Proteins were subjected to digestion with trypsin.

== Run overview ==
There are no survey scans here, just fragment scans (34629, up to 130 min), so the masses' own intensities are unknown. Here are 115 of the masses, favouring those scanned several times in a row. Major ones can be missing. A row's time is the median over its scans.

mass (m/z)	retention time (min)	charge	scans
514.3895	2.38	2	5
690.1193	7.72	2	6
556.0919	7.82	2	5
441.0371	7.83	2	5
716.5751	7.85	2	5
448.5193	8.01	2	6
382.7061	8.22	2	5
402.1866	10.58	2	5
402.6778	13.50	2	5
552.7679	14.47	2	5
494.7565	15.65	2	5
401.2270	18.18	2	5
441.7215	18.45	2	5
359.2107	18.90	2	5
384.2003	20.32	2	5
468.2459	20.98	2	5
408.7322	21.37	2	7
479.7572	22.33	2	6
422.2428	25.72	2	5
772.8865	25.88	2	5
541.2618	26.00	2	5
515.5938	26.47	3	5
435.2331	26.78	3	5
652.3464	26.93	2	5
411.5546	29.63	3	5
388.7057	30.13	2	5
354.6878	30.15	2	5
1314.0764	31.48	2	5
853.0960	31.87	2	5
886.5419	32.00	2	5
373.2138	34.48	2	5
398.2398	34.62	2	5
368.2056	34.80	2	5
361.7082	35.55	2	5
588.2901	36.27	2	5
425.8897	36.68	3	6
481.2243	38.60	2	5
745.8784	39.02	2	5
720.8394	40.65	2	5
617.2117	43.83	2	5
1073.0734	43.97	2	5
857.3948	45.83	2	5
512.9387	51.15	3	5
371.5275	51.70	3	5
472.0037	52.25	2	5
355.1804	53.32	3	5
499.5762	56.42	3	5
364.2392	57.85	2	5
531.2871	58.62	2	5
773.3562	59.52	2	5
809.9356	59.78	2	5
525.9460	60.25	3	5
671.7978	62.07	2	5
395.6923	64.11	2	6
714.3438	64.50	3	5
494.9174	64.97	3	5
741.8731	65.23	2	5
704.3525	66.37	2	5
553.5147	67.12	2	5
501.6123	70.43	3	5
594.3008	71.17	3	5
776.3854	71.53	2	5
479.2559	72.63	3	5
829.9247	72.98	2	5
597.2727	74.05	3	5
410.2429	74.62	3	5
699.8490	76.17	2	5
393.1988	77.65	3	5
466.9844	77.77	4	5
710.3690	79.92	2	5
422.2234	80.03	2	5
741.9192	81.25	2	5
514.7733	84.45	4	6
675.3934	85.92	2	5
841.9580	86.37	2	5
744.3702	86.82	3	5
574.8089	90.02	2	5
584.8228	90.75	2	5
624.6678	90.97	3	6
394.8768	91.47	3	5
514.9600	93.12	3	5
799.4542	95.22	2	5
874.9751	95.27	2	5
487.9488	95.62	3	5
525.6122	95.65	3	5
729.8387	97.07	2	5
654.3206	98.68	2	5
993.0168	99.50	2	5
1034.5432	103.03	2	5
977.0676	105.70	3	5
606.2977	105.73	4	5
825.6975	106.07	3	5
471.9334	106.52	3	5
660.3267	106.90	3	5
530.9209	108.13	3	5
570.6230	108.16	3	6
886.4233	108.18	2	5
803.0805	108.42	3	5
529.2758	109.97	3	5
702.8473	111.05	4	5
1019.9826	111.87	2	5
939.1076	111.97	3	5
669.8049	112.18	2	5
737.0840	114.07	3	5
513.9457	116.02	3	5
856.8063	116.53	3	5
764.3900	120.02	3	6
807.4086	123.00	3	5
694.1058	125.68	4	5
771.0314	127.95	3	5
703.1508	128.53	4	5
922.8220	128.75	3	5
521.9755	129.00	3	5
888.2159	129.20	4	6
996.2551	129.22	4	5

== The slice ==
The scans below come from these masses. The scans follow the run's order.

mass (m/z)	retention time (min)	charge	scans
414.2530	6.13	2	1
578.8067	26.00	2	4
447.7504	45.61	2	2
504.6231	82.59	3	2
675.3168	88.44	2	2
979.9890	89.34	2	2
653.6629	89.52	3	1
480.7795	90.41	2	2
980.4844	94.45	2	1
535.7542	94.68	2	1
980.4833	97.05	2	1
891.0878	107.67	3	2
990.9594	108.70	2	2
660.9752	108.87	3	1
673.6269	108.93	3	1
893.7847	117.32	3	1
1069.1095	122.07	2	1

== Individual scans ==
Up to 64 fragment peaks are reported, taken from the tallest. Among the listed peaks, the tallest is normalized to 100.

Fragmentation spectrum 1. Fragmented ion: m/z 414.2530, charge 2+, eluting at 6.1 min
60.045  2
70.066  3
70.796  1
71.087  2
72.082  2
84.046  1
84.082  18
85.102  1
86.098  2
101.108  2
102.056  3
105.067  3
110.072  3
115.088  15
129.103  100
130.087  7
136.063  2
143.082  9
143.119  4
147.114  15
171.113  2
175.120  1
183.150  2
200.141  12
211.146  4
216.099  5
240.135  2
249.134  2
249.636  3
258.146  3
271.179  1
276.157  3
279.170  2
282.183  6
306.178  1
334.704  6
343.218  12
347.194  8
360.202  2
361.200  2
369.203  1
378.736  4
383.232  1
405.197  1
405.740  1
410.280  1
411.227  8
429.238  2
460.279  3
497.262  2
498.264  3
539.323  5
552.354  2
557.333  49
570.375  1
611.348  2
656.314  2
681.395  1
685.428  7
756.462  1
Fragment matches:
y1-H2O	129.103
y5	557.333
imm(K-NH3)	84.082
y1	147.114
a2	115.088
y6²⁺	343.218
int. AK	200.141
b2	143.082
int. PLAE	411.227
y3	347.194
y6	685.428
y1-NH3	130.087
y6-NH3²⁺	334.704
int. PLA	282.183
y5-H2O	539.323
y7²⁺	378.736
int. PL	211.146
y2	276.157
y2-H2O	258.146
imm(E)	102.056
y4	460.279
imm(P)	70.066
int. PL-CO	183.150
imm(L/I)	86.098
y5²⁺	279.170
b6	552.354
imm(K)	101.108
y7	756.462
imm(E-H2O)	84.046
b7	681.395
b3	271.179
prec-NH3²⁺	405.740
int. AKPL	410.280
Suggested sequence: AAKPLAEK, very high, 99%

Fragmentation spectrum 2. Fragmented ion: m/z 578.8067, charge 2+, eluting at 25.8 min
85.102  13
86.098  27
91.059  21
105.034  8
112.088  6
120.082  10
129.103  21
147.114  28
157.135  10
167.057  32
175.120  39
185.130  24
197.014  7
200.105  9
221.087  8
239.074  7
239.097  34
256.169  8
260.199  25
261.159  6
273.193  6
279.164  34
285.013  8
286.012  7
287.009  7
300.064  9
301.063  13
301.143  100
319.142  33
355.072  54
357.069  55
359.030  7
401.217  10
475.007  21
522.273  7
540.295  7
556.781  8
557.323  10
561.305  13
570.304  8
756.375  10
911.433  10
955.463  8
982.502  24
Fragment matches:
y1	175.120
imm(L/I)	86.098
b2	185.130
b9	982.502
y3	401.217
y4	557.323
y6-NH3	756.375
a2	157.135
prec-NH3²⁺	570.304
y8-NH3	955.463
b3	256.169
y4-NH3	540.295
y9²⁺	522.273
imm(R-NH3)	112.088
Suggested sequence: LAAQTDRPER, high, 95%

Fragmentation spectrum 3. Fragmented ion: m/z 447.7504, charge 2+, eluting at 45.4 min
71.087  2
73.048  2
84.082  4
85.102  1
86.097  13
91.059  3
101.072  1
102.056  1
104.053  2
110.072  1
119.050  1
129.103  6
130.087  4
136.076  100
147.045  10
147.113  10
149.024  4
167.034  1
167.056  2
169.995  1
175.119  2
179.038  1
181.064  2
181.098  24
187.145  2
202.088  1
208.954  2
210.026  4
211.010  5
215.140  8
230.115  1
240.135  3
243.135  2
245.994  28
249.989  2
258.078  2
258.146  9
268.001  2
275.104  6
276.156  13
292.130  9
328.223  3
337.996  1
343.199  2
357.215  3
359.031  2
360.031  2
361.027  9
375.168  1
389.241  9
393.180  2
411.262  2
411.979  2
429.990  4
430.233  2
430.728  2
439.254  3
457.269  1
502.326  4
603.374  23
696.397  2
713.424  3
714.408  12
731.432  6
Fragment matches:
imm(Y)	136.076
y5	603.374
y2	276.156
imm(L/I)	86.097
y6-NH3	714.408
y1	147.113
y3	389.241
b2	292.130
y2-H2O	258.146
int. TL	215.140
y6	731.432
y1-H2O	129.103
b2-NH3	275.104
y1-NH3	130.087
imm(K-NH3)	84.082
y4	502.326
int. TLI	328.223
y6-H2O²⁺	357.215
y6-H2O	713.424
int. TL-CO	187.145
int. IE	243.135
b3	393.180
int. QTL	343.199
imm(Q)	101.072
imm(E)	102.056
int. TLIE	457.269
int. QT	230.115
b3-H2O	375.168
Suggested sequence: YQTLIEK, very high, 99%

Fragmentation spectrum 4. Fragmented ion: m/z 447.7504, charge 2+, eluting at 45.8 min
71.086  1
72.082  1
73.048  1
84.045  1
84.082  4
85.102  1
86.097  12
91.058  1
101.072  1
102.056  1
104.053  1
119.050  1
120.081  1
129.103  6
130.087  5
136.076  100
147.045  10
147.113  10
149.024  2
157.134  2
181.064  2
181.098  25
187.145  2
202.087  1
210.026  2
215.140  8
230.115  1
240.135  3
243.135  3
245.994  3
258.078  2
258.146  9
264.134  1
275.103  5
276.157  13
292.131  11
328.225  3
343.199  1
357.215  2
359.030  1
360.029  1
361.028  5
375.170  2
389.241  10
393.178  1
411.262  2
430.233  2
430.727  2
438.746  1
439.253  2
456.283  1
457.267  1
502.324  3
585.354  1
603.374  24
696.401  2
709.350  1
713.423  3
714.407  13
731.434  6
Same precursor as scan 3 and at about the same time. Shared peaks include scan 3's b2, b3, y1, y2, y3, y4, y5 and y6.
Fragment matches:
imm(Y)	136.076
y5	603.374
y6-NH3	714.407
y2	276.157
imm(L/I)	86.097
b2	292.131
y1	147.113
y3	389.241
y2-H2O	258.146
int. TL	215.140
y1-H2O	129.103
y6	731.434
b2-NH3	275.103
y1-NH3	130.087
imm(K-NH3)	84.082
y4	502.324
int. TLI	328.225
y6-H2O	713.423
int. IE	243.135
y6-H2O²⁺	357.215
int. TL-CO	187.145
b3-H2O	375.170
int. TLIE	457.267
b3	393.178
imm(E-H2O)	84.045
int. QTL	343.199
imm(E)	102.056
a2	264.134
imm(Q)	101.072
prec-H2O²⁺	438.746
int. QT	230.115
int. QTLI	456.283
Suggested sequence: YQTLIEK, very high, 99%

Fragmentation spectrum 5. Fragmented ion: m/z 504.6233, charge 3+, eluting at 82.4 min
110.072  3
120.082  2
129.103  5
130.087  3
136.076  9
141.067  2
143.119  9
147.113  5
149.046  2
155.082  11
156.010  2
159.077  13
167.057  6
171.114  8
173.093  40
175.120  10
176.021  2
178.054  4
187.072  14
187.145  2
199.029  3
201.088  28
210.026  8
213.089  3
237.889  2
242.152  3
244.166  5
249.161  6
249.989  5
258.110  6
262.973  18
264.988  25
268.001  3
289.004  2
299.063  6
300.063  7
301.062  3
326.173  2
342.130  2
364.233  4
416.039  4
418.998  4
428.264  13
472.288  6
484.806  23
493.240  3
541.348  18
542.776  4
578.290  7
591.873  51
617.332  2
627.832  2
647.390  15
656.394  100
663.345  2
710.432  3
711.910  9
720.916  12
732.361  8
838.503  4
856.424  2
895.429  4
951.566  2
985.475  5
Fragment matches:
y11²⁺	656.394
y10²⁺	591.873
a2	173.093
b2	201.088
y8²⁺	484.806
y9²⁺	541.348
y11-H2O²⁺	647.390
y7²⁺	428.264
y12²⁺	720.916
y1	175.120
y12-H2O²⁺	711.910
y4	472.288
y6²⁺	364.233
int. LQ	242.152
y6-NH3	710.432
Suggested sequence: AEETLLQVRPSIR, very high, 99%

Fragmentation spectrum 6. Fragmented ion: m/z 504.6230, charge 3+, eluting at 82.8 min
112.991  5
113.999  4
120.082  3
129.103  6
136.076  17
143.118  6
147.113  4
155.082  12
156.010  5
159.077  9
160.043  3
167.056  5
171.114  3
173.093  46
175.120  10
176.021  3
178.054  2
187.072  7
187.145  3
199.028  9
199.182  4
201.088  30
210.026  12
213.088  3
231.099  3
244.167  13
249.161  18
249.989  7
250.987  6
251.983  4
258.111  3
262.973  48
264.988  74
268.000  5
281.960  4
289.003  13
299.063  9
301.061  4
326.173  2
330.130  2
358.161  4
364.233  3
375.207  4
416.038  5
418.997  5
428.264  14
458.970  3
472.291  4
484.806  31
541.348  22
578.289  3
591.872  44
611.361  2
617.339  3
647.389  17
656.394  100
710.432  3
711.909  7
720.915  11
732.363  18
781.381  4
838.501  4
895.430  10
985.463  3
The same precursor as scan 5 and at about the same time. Recurring here: that scan's y4, y6²⁺, y7²⁺, y8²⁺, y9²⁺, y10²⁺, y11²⁺ and y12²⁺.
Fragment matches:
y11²⁺	656.394
a2	173.093
y10²⁺	591.872
y8²⁺	484.806
b2	201.088
y9²⁺	541.348
y11-H2O²⁺	647.389
y7²⁺	428.264
y12²⁺	720.915
y1	175.120
y12-H2O²⁺	711.909
y4	472.291
y7-NH3	838.501
int. ET	231.099
y6-NH3	710.432
y6²⁺	364.233
int. ET-H2O	213.088
y5-NH3	611.361
b3	330.130
Suggested sequence: AEETLLQVRPSIR, very high, 99%

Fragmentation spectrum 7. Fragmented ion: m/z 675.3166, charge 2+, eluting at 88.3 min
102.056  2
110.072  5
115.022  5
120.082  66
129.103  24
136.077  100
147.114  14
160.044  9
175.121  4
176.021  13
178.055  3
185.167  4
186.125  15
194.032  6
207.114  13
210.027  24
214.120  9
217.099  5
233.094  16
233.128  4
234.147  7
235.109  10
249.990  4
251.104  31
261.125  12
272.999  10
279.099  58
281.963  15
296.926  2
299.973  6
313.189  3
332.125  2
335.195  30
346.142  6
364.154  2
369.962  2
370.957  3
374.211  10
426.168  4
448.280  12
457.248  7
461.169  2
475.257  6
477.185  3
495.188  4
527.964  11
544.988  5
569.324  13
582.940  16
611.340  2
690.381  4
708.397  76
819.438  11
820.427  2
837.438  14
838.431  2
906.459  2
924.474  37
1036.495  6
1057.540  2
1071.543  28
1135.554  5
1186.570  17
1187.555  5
Fragment matches:
imm(Y)	136.077
y6	708.397
imm(F)	120.082
b2	279.099
y8	924.474
a2	251.104
y3	335.195
y9	1071.543
y1-H2O	129.103
y10	1186.570
y7	837.438
y1	147.114
int. FS-CO	207.114
y4	448.280
int. PY	261.125
y7-H2O	819.438
int. FS	235.109
int. PYI	374.211
y2	234.147
int. PYIT	475.257
int. FSE-H2O	346.142
int. FS-H2O	217.099
y6-H2O	690.381
b4-H2O	495.188
b3	426.168
int. PY-CO	233.128
imm(E)	102.056
y5	611.340
y8-H2O	906.459
int. FSE	364.154
Suggested sequence: YDFSEPYITSK, very high, 99%

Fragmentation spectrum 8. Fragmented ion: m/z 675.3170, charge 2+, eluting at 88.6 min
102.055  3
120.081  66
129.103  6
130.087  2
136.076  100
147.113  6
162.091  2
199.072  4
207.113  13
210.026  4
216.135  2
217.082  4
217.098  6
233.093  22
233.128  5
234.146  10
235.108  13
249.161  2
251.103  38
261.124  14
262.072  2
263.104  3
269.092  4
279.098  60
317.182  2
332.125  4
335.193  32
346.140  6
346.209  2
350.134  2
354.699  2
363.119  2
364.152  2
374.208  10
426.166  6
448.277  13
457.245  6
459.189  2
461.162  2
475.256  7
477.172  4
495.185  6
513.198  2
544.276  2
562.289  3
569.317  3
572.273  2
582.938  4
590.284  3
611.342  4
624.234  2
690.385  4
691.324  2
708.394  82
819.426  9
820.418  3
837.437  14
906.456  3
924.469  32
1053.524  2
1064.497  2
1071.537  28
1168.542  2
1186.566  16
The same precursor as scan 7 and at about the same time. Recurring here: that scan's y3, y4, y5, y6, y7, y8, y9 and y10.
Fragment matches:
imm(Y)	136.076
y6	708.394
imm(F)	120.081
b2	279.098
a2	251.103
y8	924.469
y3	335.193
y9	1071.537
y10	1186.566
y7	837.437
int. PY	261.124
int. FS-CO	207.113
int. FS	235.108
y4	448.277
int. PYI	374.208
y2	234.146
y7-H2O	819.426
int. PYIT	475.256
y1	147.113
int. FSE-H2O	346.140
int. FS-H2O	217.098
b3	426.166
y1-H2O	129.103
b4-H2O	495.185
int. PY-CO	233.128
y5	611.342
y6-H2O	690.385
int. SE-H2O	199.072
int. SE	217.082
int. DFS-H2O	332.125
int. DF	263.104
imm(E)	102.055
int. PYITS	562.289
y8-H2O	906.456
y6²⁺	354.699
y1-NH3	130.087
int. DFS	350.134
b5-H2O	624.234
int. FSE	364.152
y9-H2O	1053.524
b4	513.198
y2-H2O	216.135
y3-H2O	317.182
Suggested sequence: YDFSEPYITSK, very high, 99%

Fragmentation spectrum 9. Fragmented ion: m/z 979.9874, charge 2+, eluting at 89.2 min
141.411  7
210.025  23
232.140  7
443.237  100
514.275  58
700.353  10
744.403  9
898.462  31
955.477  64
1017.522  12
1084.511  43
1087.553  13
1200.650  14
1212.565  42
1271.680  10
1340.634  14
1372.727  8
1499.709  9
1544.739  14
Fragment matches:
y4	443.237
y9	955.477
y5	514.275
y10	1084.511
y11	1212.565
y8	898.462
y14	1544.739
y12	1340.634
y6	700.353
b14-NH3	1499.709
y2	232.140
Suggested sequence: ILSTGFQQEGPTWAPNGR, very high, 99%

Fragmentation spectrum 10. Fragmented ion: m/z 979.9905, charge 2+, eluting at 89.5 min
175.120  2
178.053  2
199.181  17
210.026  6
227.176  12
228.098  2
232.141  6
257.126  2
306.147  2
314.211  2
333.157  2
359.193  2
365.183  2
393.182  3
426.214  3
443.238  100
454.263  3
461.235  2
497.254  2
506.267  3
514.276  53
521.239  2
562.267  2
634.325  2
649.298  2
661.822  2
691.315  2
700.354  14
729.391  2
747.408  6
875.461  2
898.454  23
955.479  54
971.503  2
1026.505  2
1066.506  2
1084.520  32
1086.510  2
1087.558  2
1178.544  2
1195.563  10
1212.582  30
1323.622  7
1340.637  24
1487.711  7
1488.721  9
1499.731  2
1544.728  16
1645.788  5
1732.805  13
The same precursor as scan 9 and at about the same time. Recurring here: scan 9's y5, y6, y8, y9, y10, y11, y12 and y14.
Fragment matches:
y4	443.238
y9	955.479
y5	514.276
y10	1084.520
y11	1212.582
y12	1340.637
y8	898.454
a2	199.181
y14	1544.728
y6	700.354
y16	1732.805
b2	227.176
y11-NH3	1195.563
y13 13C	1488.721
y13	1487.711
y12-NH3	1323.622
y2	232.141
b7	747.408
y15	1645.788
y4-NH3	426.214
b5-H2O	454.263
y5-NH3	497.254
y10-H2O	1066.506
b8	875.461
b14-NH3	1499.731
int. QQ	257.126
int. TGF	306.147
y12-H2O²⁺	661.822
int. GFQ	333.157
b3	314.211
b7-H2O	729.391
int. LSTG	359.193
y1	175.120
Suggested sequence: ILSTGFQQEGPTWAPNGR, very high, 99%

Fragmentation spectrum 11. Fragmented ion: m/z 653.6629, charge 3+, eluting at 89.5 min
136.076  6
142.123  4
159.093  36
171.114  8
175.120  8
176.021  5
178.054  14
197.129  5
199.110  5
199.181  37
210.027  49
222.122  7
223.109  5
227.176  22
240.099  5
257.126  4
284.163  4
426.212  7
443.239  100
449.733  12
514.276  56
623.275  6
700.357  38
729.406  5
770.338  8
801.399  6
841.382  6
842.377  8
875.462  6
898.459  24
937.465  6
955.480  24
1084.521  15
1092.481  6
Same neutral mass as scan 10, in a different charge state and at about the same time. The peaks in common include scan 10's b8, y1, y4, y5, y6, y8, y9 and y10.
Fragment matches:
y4	443.239
y5	514.276
y6	700.357
a2	199.181
imm(W)	159.093
y8	898.459
y9	955.480
b2	227.176
y10	1084.521
y8²⁺	449.733
y1	175.120
int. PT-CO	171.114
y4-NH3	426.212
y4²⁺	222.122
y7	801.399
b8	875.462
y9-H2O	937.465
int. PT	199.110
int. QQ	257.126
Suggested sequence: ILSTGFQQEGPTWAPNGR, very high, 99%

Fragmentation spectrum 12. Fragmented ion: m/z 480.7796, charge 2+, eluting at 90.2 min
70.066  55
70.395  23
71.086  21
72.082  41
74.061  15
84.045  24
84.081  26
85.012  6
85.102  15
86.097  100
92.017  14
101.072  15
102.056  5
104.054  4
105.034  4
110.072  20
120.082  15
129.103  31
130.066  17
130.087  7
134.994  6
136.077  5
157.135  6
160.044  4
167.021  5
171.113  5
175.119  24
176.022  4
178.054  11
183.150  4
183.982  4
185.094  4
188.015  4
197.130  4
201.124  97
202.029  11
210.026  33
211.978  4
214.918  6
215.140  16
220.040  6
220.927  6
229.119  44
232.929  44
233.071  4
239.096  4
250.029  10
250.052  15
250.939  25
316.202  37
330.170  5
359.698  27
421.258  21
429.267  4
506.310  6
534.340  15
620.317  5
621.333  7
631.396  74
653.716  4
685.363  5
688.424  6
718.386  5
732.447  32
Fragment matches:
imm(L/I)	86.097
a2	201.124
y5	631.396
imm(P)	70.066
b2	229.119
imm(V)	72.082
y5²⁺	316.202
y6	732.447
y1	175.119
y3	421.258
int. IT	215.140
y4	534.340
imm(F)	120.082
imm(T)	74.061
b3	330.170
int. IT-H2O	197.130
Suggested sequence: DITPIFVR, high, 95%

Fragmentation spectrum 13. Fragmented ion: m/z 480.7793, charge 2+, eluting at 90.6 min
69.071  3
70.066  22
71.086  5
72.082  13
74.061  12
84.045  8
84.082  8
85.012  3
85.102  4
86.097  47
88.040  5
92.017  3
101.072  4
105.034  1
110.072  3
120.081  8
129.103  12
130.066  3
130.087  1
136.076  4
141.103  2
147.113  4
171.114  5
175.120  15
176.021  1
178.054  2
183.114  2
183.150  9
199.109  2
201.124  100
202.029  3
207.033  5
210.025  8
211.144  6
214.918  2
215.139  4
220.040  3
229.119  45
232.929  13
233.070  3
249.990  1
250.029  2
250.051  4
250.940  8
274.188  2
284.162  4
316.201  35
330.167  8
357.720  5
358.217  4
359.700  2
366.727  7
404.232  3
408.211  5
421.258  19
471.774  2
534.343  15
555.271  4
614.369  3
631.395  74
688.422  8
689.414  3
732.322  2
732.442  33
Same precursor as scan 12 and at about the same time. The peaks in common include scan 12's b2, b3, y1, y3, y4, y5, y5²⁺ and y6.
Fragment matches:
a2	201.124
y5	631.395
imm(L/I)	86.097
b2	229.119
y5²⁺	316.201
y6	732.442
imm(P)	70.066
y3	421.258
y4	534.343
y1	175.120
imm(V)	72.082
imm(T)	74.061
int. PI-CO	183.150
imm(F)	120.081
b3	330.167
y6²⁺	366.727
int. PI	211.144
y6-H2O²⁺	357.720
int. TP-CO	171.114
a1	88.040
int. PIF	358.217
int. IT	215.139
y3-NH3	404.232
y5-NH3	614.369
y2	274.188
prec-H2O²⁺	471.774
int. TP	199.109
Suggested sequence: DITPIFVR, very high, 99%

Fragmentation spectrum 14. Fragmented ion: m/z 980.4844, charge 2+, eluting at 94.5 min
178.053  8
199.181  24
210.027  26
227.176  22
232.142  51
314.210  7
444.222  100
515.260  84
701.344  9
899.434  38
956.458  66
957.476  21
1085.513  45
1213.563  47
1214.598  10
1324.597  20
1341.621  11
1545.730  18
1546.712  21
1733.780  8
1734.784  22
Relative to scan 11, the neutral mass is about 0.99 Da heavier. The peaks in common include that scan's b2. Moved by the same mass: that scan's y4 to 444.222, y5 to 515.260, y6 to 701.344, y8 to 899.434, y9 to 956.458.
Fragment matches:
y4	444.222
y5	515.260
y9	956.458
y2	232.142
y11	1213.563
y10	1085.513
y8	899.434
a2	199.181
b2	227.176
y12-NH3	1324.597
y14	1545.730
y12	1341.621
y6	701.344
y16	1733.780
b3	314.210
Suggested sequence: ILSTGFQQEGPTWAPN(deam)GR, very high, 99%

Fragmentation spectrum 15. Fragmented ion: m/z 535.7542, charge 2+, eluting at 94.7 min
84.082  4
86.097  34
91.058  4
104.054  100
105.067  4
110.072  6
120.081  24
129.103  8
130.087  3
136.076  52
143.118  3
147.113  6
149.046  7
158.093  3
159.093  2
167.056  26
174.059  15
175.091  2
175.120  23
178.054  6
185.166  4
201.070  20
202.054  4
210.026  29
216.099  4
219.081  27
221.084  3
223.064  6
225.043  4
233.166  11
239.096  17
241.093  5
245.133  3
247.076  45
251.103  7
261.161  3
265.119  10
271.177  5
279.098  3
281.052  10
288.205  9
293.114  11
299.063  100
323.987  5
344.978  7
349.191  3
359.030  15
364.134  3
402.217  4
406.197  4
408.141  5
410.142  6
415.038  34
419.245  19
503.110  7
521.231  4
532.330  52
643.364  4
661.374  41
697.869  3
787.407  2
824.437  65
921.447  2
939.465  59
Fragment matches:
imm(M)	104.054
y6	824.437
y7	939.465
imm(Y)	136.076
y4	532.330
b2	247.076
y5	661.374
imm(L/I)	86.097
a2	219.081
y1	175.120
y3	419.245
int. YE	293.114
int. YE-CO	265.119
y2	288.205
int. DY-CO	251.103
b3	410.142
y2-NH3	271.177
int. DYE	408.141
int. YEL	406.197
y5-H2O	643.364
y3-NH3	402.217
int. LM	245.133
int. DY	279.098
y1-NH3	158.093
y7-H2O	921.447
Suggested sequence: MDYELMLR, very high, 99%

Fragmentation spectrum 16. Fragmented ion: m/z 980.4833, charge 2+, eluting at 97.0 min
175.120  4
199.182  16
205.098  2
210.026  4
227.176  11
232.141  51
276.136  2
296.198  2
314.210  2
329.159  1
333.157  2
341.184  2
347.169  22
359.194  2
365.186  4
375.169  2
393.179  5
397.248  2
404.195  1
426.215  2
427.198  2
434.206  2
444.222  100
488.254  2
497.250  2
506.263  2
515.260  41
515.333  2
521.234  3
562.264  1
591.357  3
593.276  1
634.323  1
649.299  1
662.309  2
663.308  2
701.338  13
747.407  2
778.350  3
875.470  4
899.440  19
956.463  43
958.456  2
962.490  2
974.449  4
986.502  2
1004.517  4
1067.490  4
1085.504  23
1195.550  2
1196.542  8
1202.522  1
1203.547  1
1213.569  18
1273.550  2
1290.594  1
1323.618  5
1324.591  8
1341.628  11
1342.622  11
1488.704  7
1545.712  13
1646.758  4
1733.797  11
Same precursor as scan 14, but 3 min later. Recurring here: scan 14's y6, y8, y9, y10, y11, y12, y14 and y16.
Fragment matches:
y4	444.222
y2	232.141
y9	956.463
y5	515.260
y10	1085.504
y3	347.169
y8	899.440
y11	1213.569
a2	199.182
y6	701.338
y14	1545.712
y12 13C	1342.622
y12	1341.628
y16	1733.797
b2	227.176
y11-NH3	1196.542
y12-NH3	1324.591
y13	1488.704
int. STGF	393.179
y12-H2O	1323.618
y15	1646.758
y1	175.120
b9	1004.517
b8	875.470
y10-H2O	1067.490
y11-H2O	1195.550
y4-NH3	427.198
b3	314.210
int. TGFQ	434.206
int. GFQ	333.157
b7	747.407
y12-H2O²⁺	662.309
b3-H2O	296.198
b4-H2O	397.248
int. LSTG	359.194
int. FQ	276.136
y4-H2O	426.215
b9-H2O	986.502
int. GF	205.098
y3-H2O	329.159
int. FQQ	404.195
Suggested sequence: ILSTGFQQEGPTWAPN(deam)GR, very high, 99%

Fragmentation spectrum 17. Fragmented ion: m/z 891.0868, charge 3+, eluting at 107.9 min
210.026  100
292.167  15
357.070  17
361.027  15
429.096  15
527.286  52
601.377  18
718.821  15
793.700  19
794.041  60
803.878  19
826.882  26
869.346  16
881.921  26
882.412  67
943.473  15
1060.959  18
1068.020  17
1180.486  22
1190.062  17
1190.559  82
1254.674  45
Fragment matches: no assignments
Suggested sequence: no reliable match

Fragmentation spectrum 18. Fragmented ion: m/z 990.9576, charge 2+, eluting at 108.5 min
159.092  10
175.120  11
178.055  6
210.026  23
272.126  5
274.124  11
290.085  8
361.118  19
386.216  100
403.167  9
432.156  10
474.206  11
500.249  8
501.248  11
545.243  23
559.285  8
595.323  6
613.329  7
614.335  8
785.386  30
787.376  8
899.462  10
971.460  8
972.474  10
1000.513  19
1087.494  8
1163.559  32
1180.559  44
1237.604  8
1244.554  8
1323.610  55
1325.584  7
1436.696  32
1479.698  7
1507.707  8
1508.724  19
Fragment matches:
y3	386.216
y11	1323.610
y12	1436.696
b5	545.243
y9	1000.513
int. C(cam)EA	361.118
y1	175.120
y4	501.248
b2	274.124
b4	474.206
y8	899.462
int. C(cam)EAA	432.156
b3	403.167
y5	614.335
int. C(cam)E	290.085
int. EAA	272.126
Suggested sequence: LC(cam)EAAIC(cam)YTGDILDPNR, very high, 99%

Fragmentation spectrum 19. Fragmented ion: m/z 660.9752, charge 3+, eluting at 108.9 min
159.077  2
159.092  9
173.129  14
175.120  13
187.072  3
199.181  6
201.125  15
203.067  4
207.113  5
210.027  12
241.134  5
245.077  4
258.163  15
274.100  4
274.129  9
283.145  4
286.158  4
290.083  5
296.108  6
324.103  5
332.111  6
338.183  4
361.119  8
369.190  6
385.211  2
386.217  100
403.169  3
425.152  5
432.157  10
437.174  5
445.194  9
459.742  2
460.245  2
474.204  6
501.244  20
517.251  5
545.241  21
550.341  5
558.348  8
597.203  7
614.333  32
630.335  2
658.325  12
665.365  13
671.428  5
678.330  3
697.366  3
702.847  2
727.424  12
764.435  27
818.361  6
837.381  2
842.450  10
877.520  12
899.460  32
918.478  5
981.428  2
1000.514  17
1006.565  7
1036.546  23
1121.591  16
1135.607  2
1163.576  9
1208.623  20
The same neutral mass as scan 18, at another charge and at about the same time. Recurring here: scan 18's b4, b5, y1, y3, y4, y5, y8 and y9.
Fragment matches:
y3	386.217
y5	614.333
y8	899.460
b5	545.241
y4	501.244
y9	1000.514
y1	175.120
b6	658.325
y6	727.424
int. C(cam)EAA	432.157
y7	842.450
b2	274.129
y10	1163.576
int. C(cam)EA	361.119
y3-NH3	369.190
int. C(cam)Y-CO	296.108
b7	818.361
b4	474.204
int. C(cam)Y	324.103
a5	517.251
int. C(cam)E	290.083
int. C(cam)YT	425.152
b3	403.169
int. TG	159.077
a6	630.335
b8	981.428
int. EAAI	385.211
Suggested sequence: LC(cam)EAAIC(cam)YTGDILDPNR, very high, 99%
Another precursor seems to contribute: ISDEIVDLVYR, charge 2, m/z 661.35; its peaks: b2 201.125, y2 338.183, b4 445.194, y4 550.341, y5 665.365, y6 764.435, y7 877.520, y8 1006.565, y9 1121.591, y10 1208.623

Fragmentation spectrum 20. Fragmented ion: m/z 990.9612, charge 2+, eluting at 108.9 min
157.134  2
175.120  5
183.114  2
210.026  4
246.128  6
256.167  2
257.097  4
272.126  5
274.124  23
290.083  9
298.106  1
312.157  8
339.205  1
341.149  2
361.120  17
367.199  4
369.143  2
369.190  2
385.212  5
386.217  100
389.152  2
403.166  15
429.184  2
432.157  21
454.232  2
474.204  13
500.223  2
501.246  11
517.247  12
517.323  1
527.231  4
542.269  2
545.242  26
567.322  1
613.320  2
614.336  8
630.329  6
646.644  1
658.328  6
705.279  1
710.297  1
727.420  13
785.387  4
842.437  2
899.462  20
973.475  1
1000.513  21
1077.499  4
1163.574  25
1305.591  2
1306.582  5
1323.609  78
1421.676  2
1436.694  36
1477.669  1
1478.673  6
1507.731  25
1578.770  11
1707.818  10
Same neutral mass as scan 19, in a different charge state and at about the same time. Recurring here: scan 19's y3, y4, y5, y6, y7, y8, y9 and y10.
Fragment matches:
y3	386.217
y11	1323.609
y12	1436.694
b5	545.242
y13	1507.731
y10	1163.574
b2	274.124
int. C(cam)EAA	432.157
y9	1000.513
y8	899.462
int. C(cam)EA	361.120
b3	403.166
y6	727.420
b4	474.204
a5	517.247
y14	1578.770
y4	501.246
y15	1707.818
int. C(cam)E	290.083
y5	614.336
b6	658.328
a6	630.329
a2	246.128
y11-NH3	1306.582
int. EAAI	385.212
y1	175.120
int. EAA	272.126
b5-H2O	527.231
y7	842.437
int. AAI	256.167
y3-NH3	369.190
y11-H2O	1305.591
Suggested sequence: LC(cam)EAAIC(cam)YTGDILDPNR, very high, 99%

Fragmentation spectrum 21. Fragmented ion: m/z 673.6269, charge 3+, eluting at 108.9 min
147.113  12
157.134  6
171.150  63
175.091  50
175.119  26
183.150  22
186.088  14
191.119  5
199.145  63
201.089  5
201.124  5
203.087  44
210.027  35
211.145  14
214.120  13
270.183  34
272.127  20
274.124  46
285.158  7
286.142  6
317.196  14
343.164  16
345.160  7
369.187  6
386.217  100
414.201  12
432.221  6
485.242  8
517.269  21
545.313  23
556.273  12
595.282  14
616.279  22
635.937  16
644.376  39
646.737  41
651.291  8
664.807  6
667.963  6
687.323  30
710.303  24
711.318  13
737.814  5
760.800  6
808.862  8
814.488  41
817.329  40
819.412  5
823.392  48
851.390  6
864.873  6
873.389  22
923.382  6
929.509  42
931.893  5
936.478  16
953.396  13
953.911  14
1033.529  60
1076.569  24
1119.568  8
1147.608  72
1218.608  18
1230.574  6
Fragment matches:
y3	386.217
b2	274.124
y1	175.119
y15²⁺	873.389
y16³⁺	635.937
y16²⁺	953.396
y14²⁺	808.862
prec-NH3³⁺	667.963
y15-NH3²⁺	864.873
y3-NH3	369.187
y12²⁺	737.814
Suggested sequence: LC(cam)EAAIC(cam)YTGDILDPNR + a calcium ion in place of two protons (+37.947 Da) (site open), low, 40%

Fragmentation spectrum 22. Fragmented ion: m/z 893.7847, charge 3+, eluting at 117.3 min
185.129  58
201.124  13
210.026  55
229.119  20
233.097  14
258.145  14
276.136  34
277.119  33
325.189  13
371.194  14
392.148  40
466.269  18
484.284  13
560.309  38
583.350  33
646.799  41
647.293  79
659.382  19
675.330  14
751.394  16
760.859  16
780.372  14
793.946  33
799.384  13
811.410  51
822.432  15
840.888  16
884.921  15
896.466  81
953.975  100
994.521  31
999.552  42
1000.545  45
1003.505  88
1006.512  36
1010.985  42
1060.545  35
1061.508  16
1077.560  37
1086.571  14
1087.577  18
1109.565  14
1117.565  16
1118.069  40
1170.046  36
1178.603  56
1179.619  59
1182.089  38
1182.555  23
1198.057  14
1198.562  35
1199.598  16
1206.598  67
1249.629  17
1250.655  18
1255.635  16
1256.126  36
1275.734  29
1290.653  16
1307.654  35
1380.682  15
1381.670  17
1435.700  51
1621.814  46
Fragment matches:
y11	1206.598
b10	999.552
y5	560.309
b6	583.350
y9	994.521
y6	659.382
b5-H2O	466.269
b12	1199.598
y7	822.432
y13	1380.682
y10	1109.565
b4	371.194
y2-NH3	258.145
b5	484.284
Suggested sequence: EAGILVISTDAEVSSPDATYVGIDQK as its M+1 isotope, high, 90%

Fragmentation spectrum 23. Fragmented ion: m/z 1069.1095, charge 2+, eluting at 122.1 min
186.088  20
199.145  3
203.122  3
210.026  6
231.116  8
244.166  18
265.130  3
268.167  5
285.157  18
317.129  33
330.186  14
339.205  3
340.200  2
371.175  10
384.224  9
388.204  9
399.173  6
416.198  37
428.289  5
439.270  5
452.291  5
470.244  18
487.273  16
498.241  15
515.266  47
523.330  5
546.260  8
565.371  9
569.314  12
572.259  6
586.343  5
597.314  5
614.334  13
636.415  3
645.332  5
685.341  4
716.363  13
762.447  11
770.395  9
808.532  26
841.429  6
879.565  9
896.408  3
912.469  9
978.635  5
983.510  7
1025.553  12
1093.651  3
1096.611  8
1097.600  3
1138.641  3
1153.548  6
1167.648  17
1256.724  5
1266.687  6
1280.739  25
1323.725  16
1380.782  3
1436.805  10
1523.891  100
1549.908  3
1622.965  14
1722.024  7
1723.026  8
Fragment matches:
y15	1523.891
b5	515.266
b4	416.198
b3	317.129
y8	808.532
b2	186.088
y2	244.166
a5	487.273
b5-NH3	498.241
y16	1622.965
int. MVV	330.186
b6	614.334
y15²⁺	762.447
y9	879.565
a4	388.204
int. PLGIAI	565.371
y17 13C	1723.026
int. MV	231.116
int. PGLYD	546.260
y17	1722.024
b4-NH3	399.173
y12	1256.724
y10	978.635
int. PLGIA	452.291
int. PGL	268.167
a6	586.343
y4	428.289
b6-NH3	597.314
int. MV-CO	203.122
int. VV	199.145
int. APLG	339.205
Suggested sequence: GQMVVVPGLYDVAPLGIAIPK, very high, 99%

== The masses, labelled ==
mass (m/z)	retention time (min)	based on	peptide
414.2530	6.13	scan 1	AAKPLAEK
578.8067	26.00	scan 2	LAAQTDRPER
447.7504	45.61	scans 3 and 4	YQTLIEK
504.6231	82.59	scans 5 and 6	AEETLLQVRPSIR
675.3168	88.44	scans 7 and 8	YDFSEPYITSK
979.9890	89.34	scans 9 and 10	ILSTGFQQEGPTWAPNGR
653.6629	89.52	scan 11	ILSTGFQQEGPTWAPNGR
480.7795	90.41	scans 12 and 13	DITPIFVR
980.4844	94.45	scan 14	ILSTGFQQEGPTWAPN(deam)GR
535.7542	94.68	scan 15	MDYELMLR
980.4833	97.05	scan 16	ILSTGFQQEGPTWAPN(deam)GR
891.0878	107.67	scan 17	unknown
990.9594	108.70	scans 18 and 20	LC(cam)EAAIC(cam)YTGDILDPNR
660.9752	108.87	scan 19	LC(cam)EAAIC(cam)YTGDILDPNR
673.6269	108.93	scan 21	LC(cam)EAAIC(cam)YTGDILDPNR with a calcium ion in place of two protons (+37.947 Da) (unlocalised) (only a guess)
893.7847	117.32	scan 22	EAGILVISTDAEVSSPDATYVGIDQK as its M+1 isotope
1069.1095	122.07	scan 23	GQMVVVPGLYDVAPLGIAIPK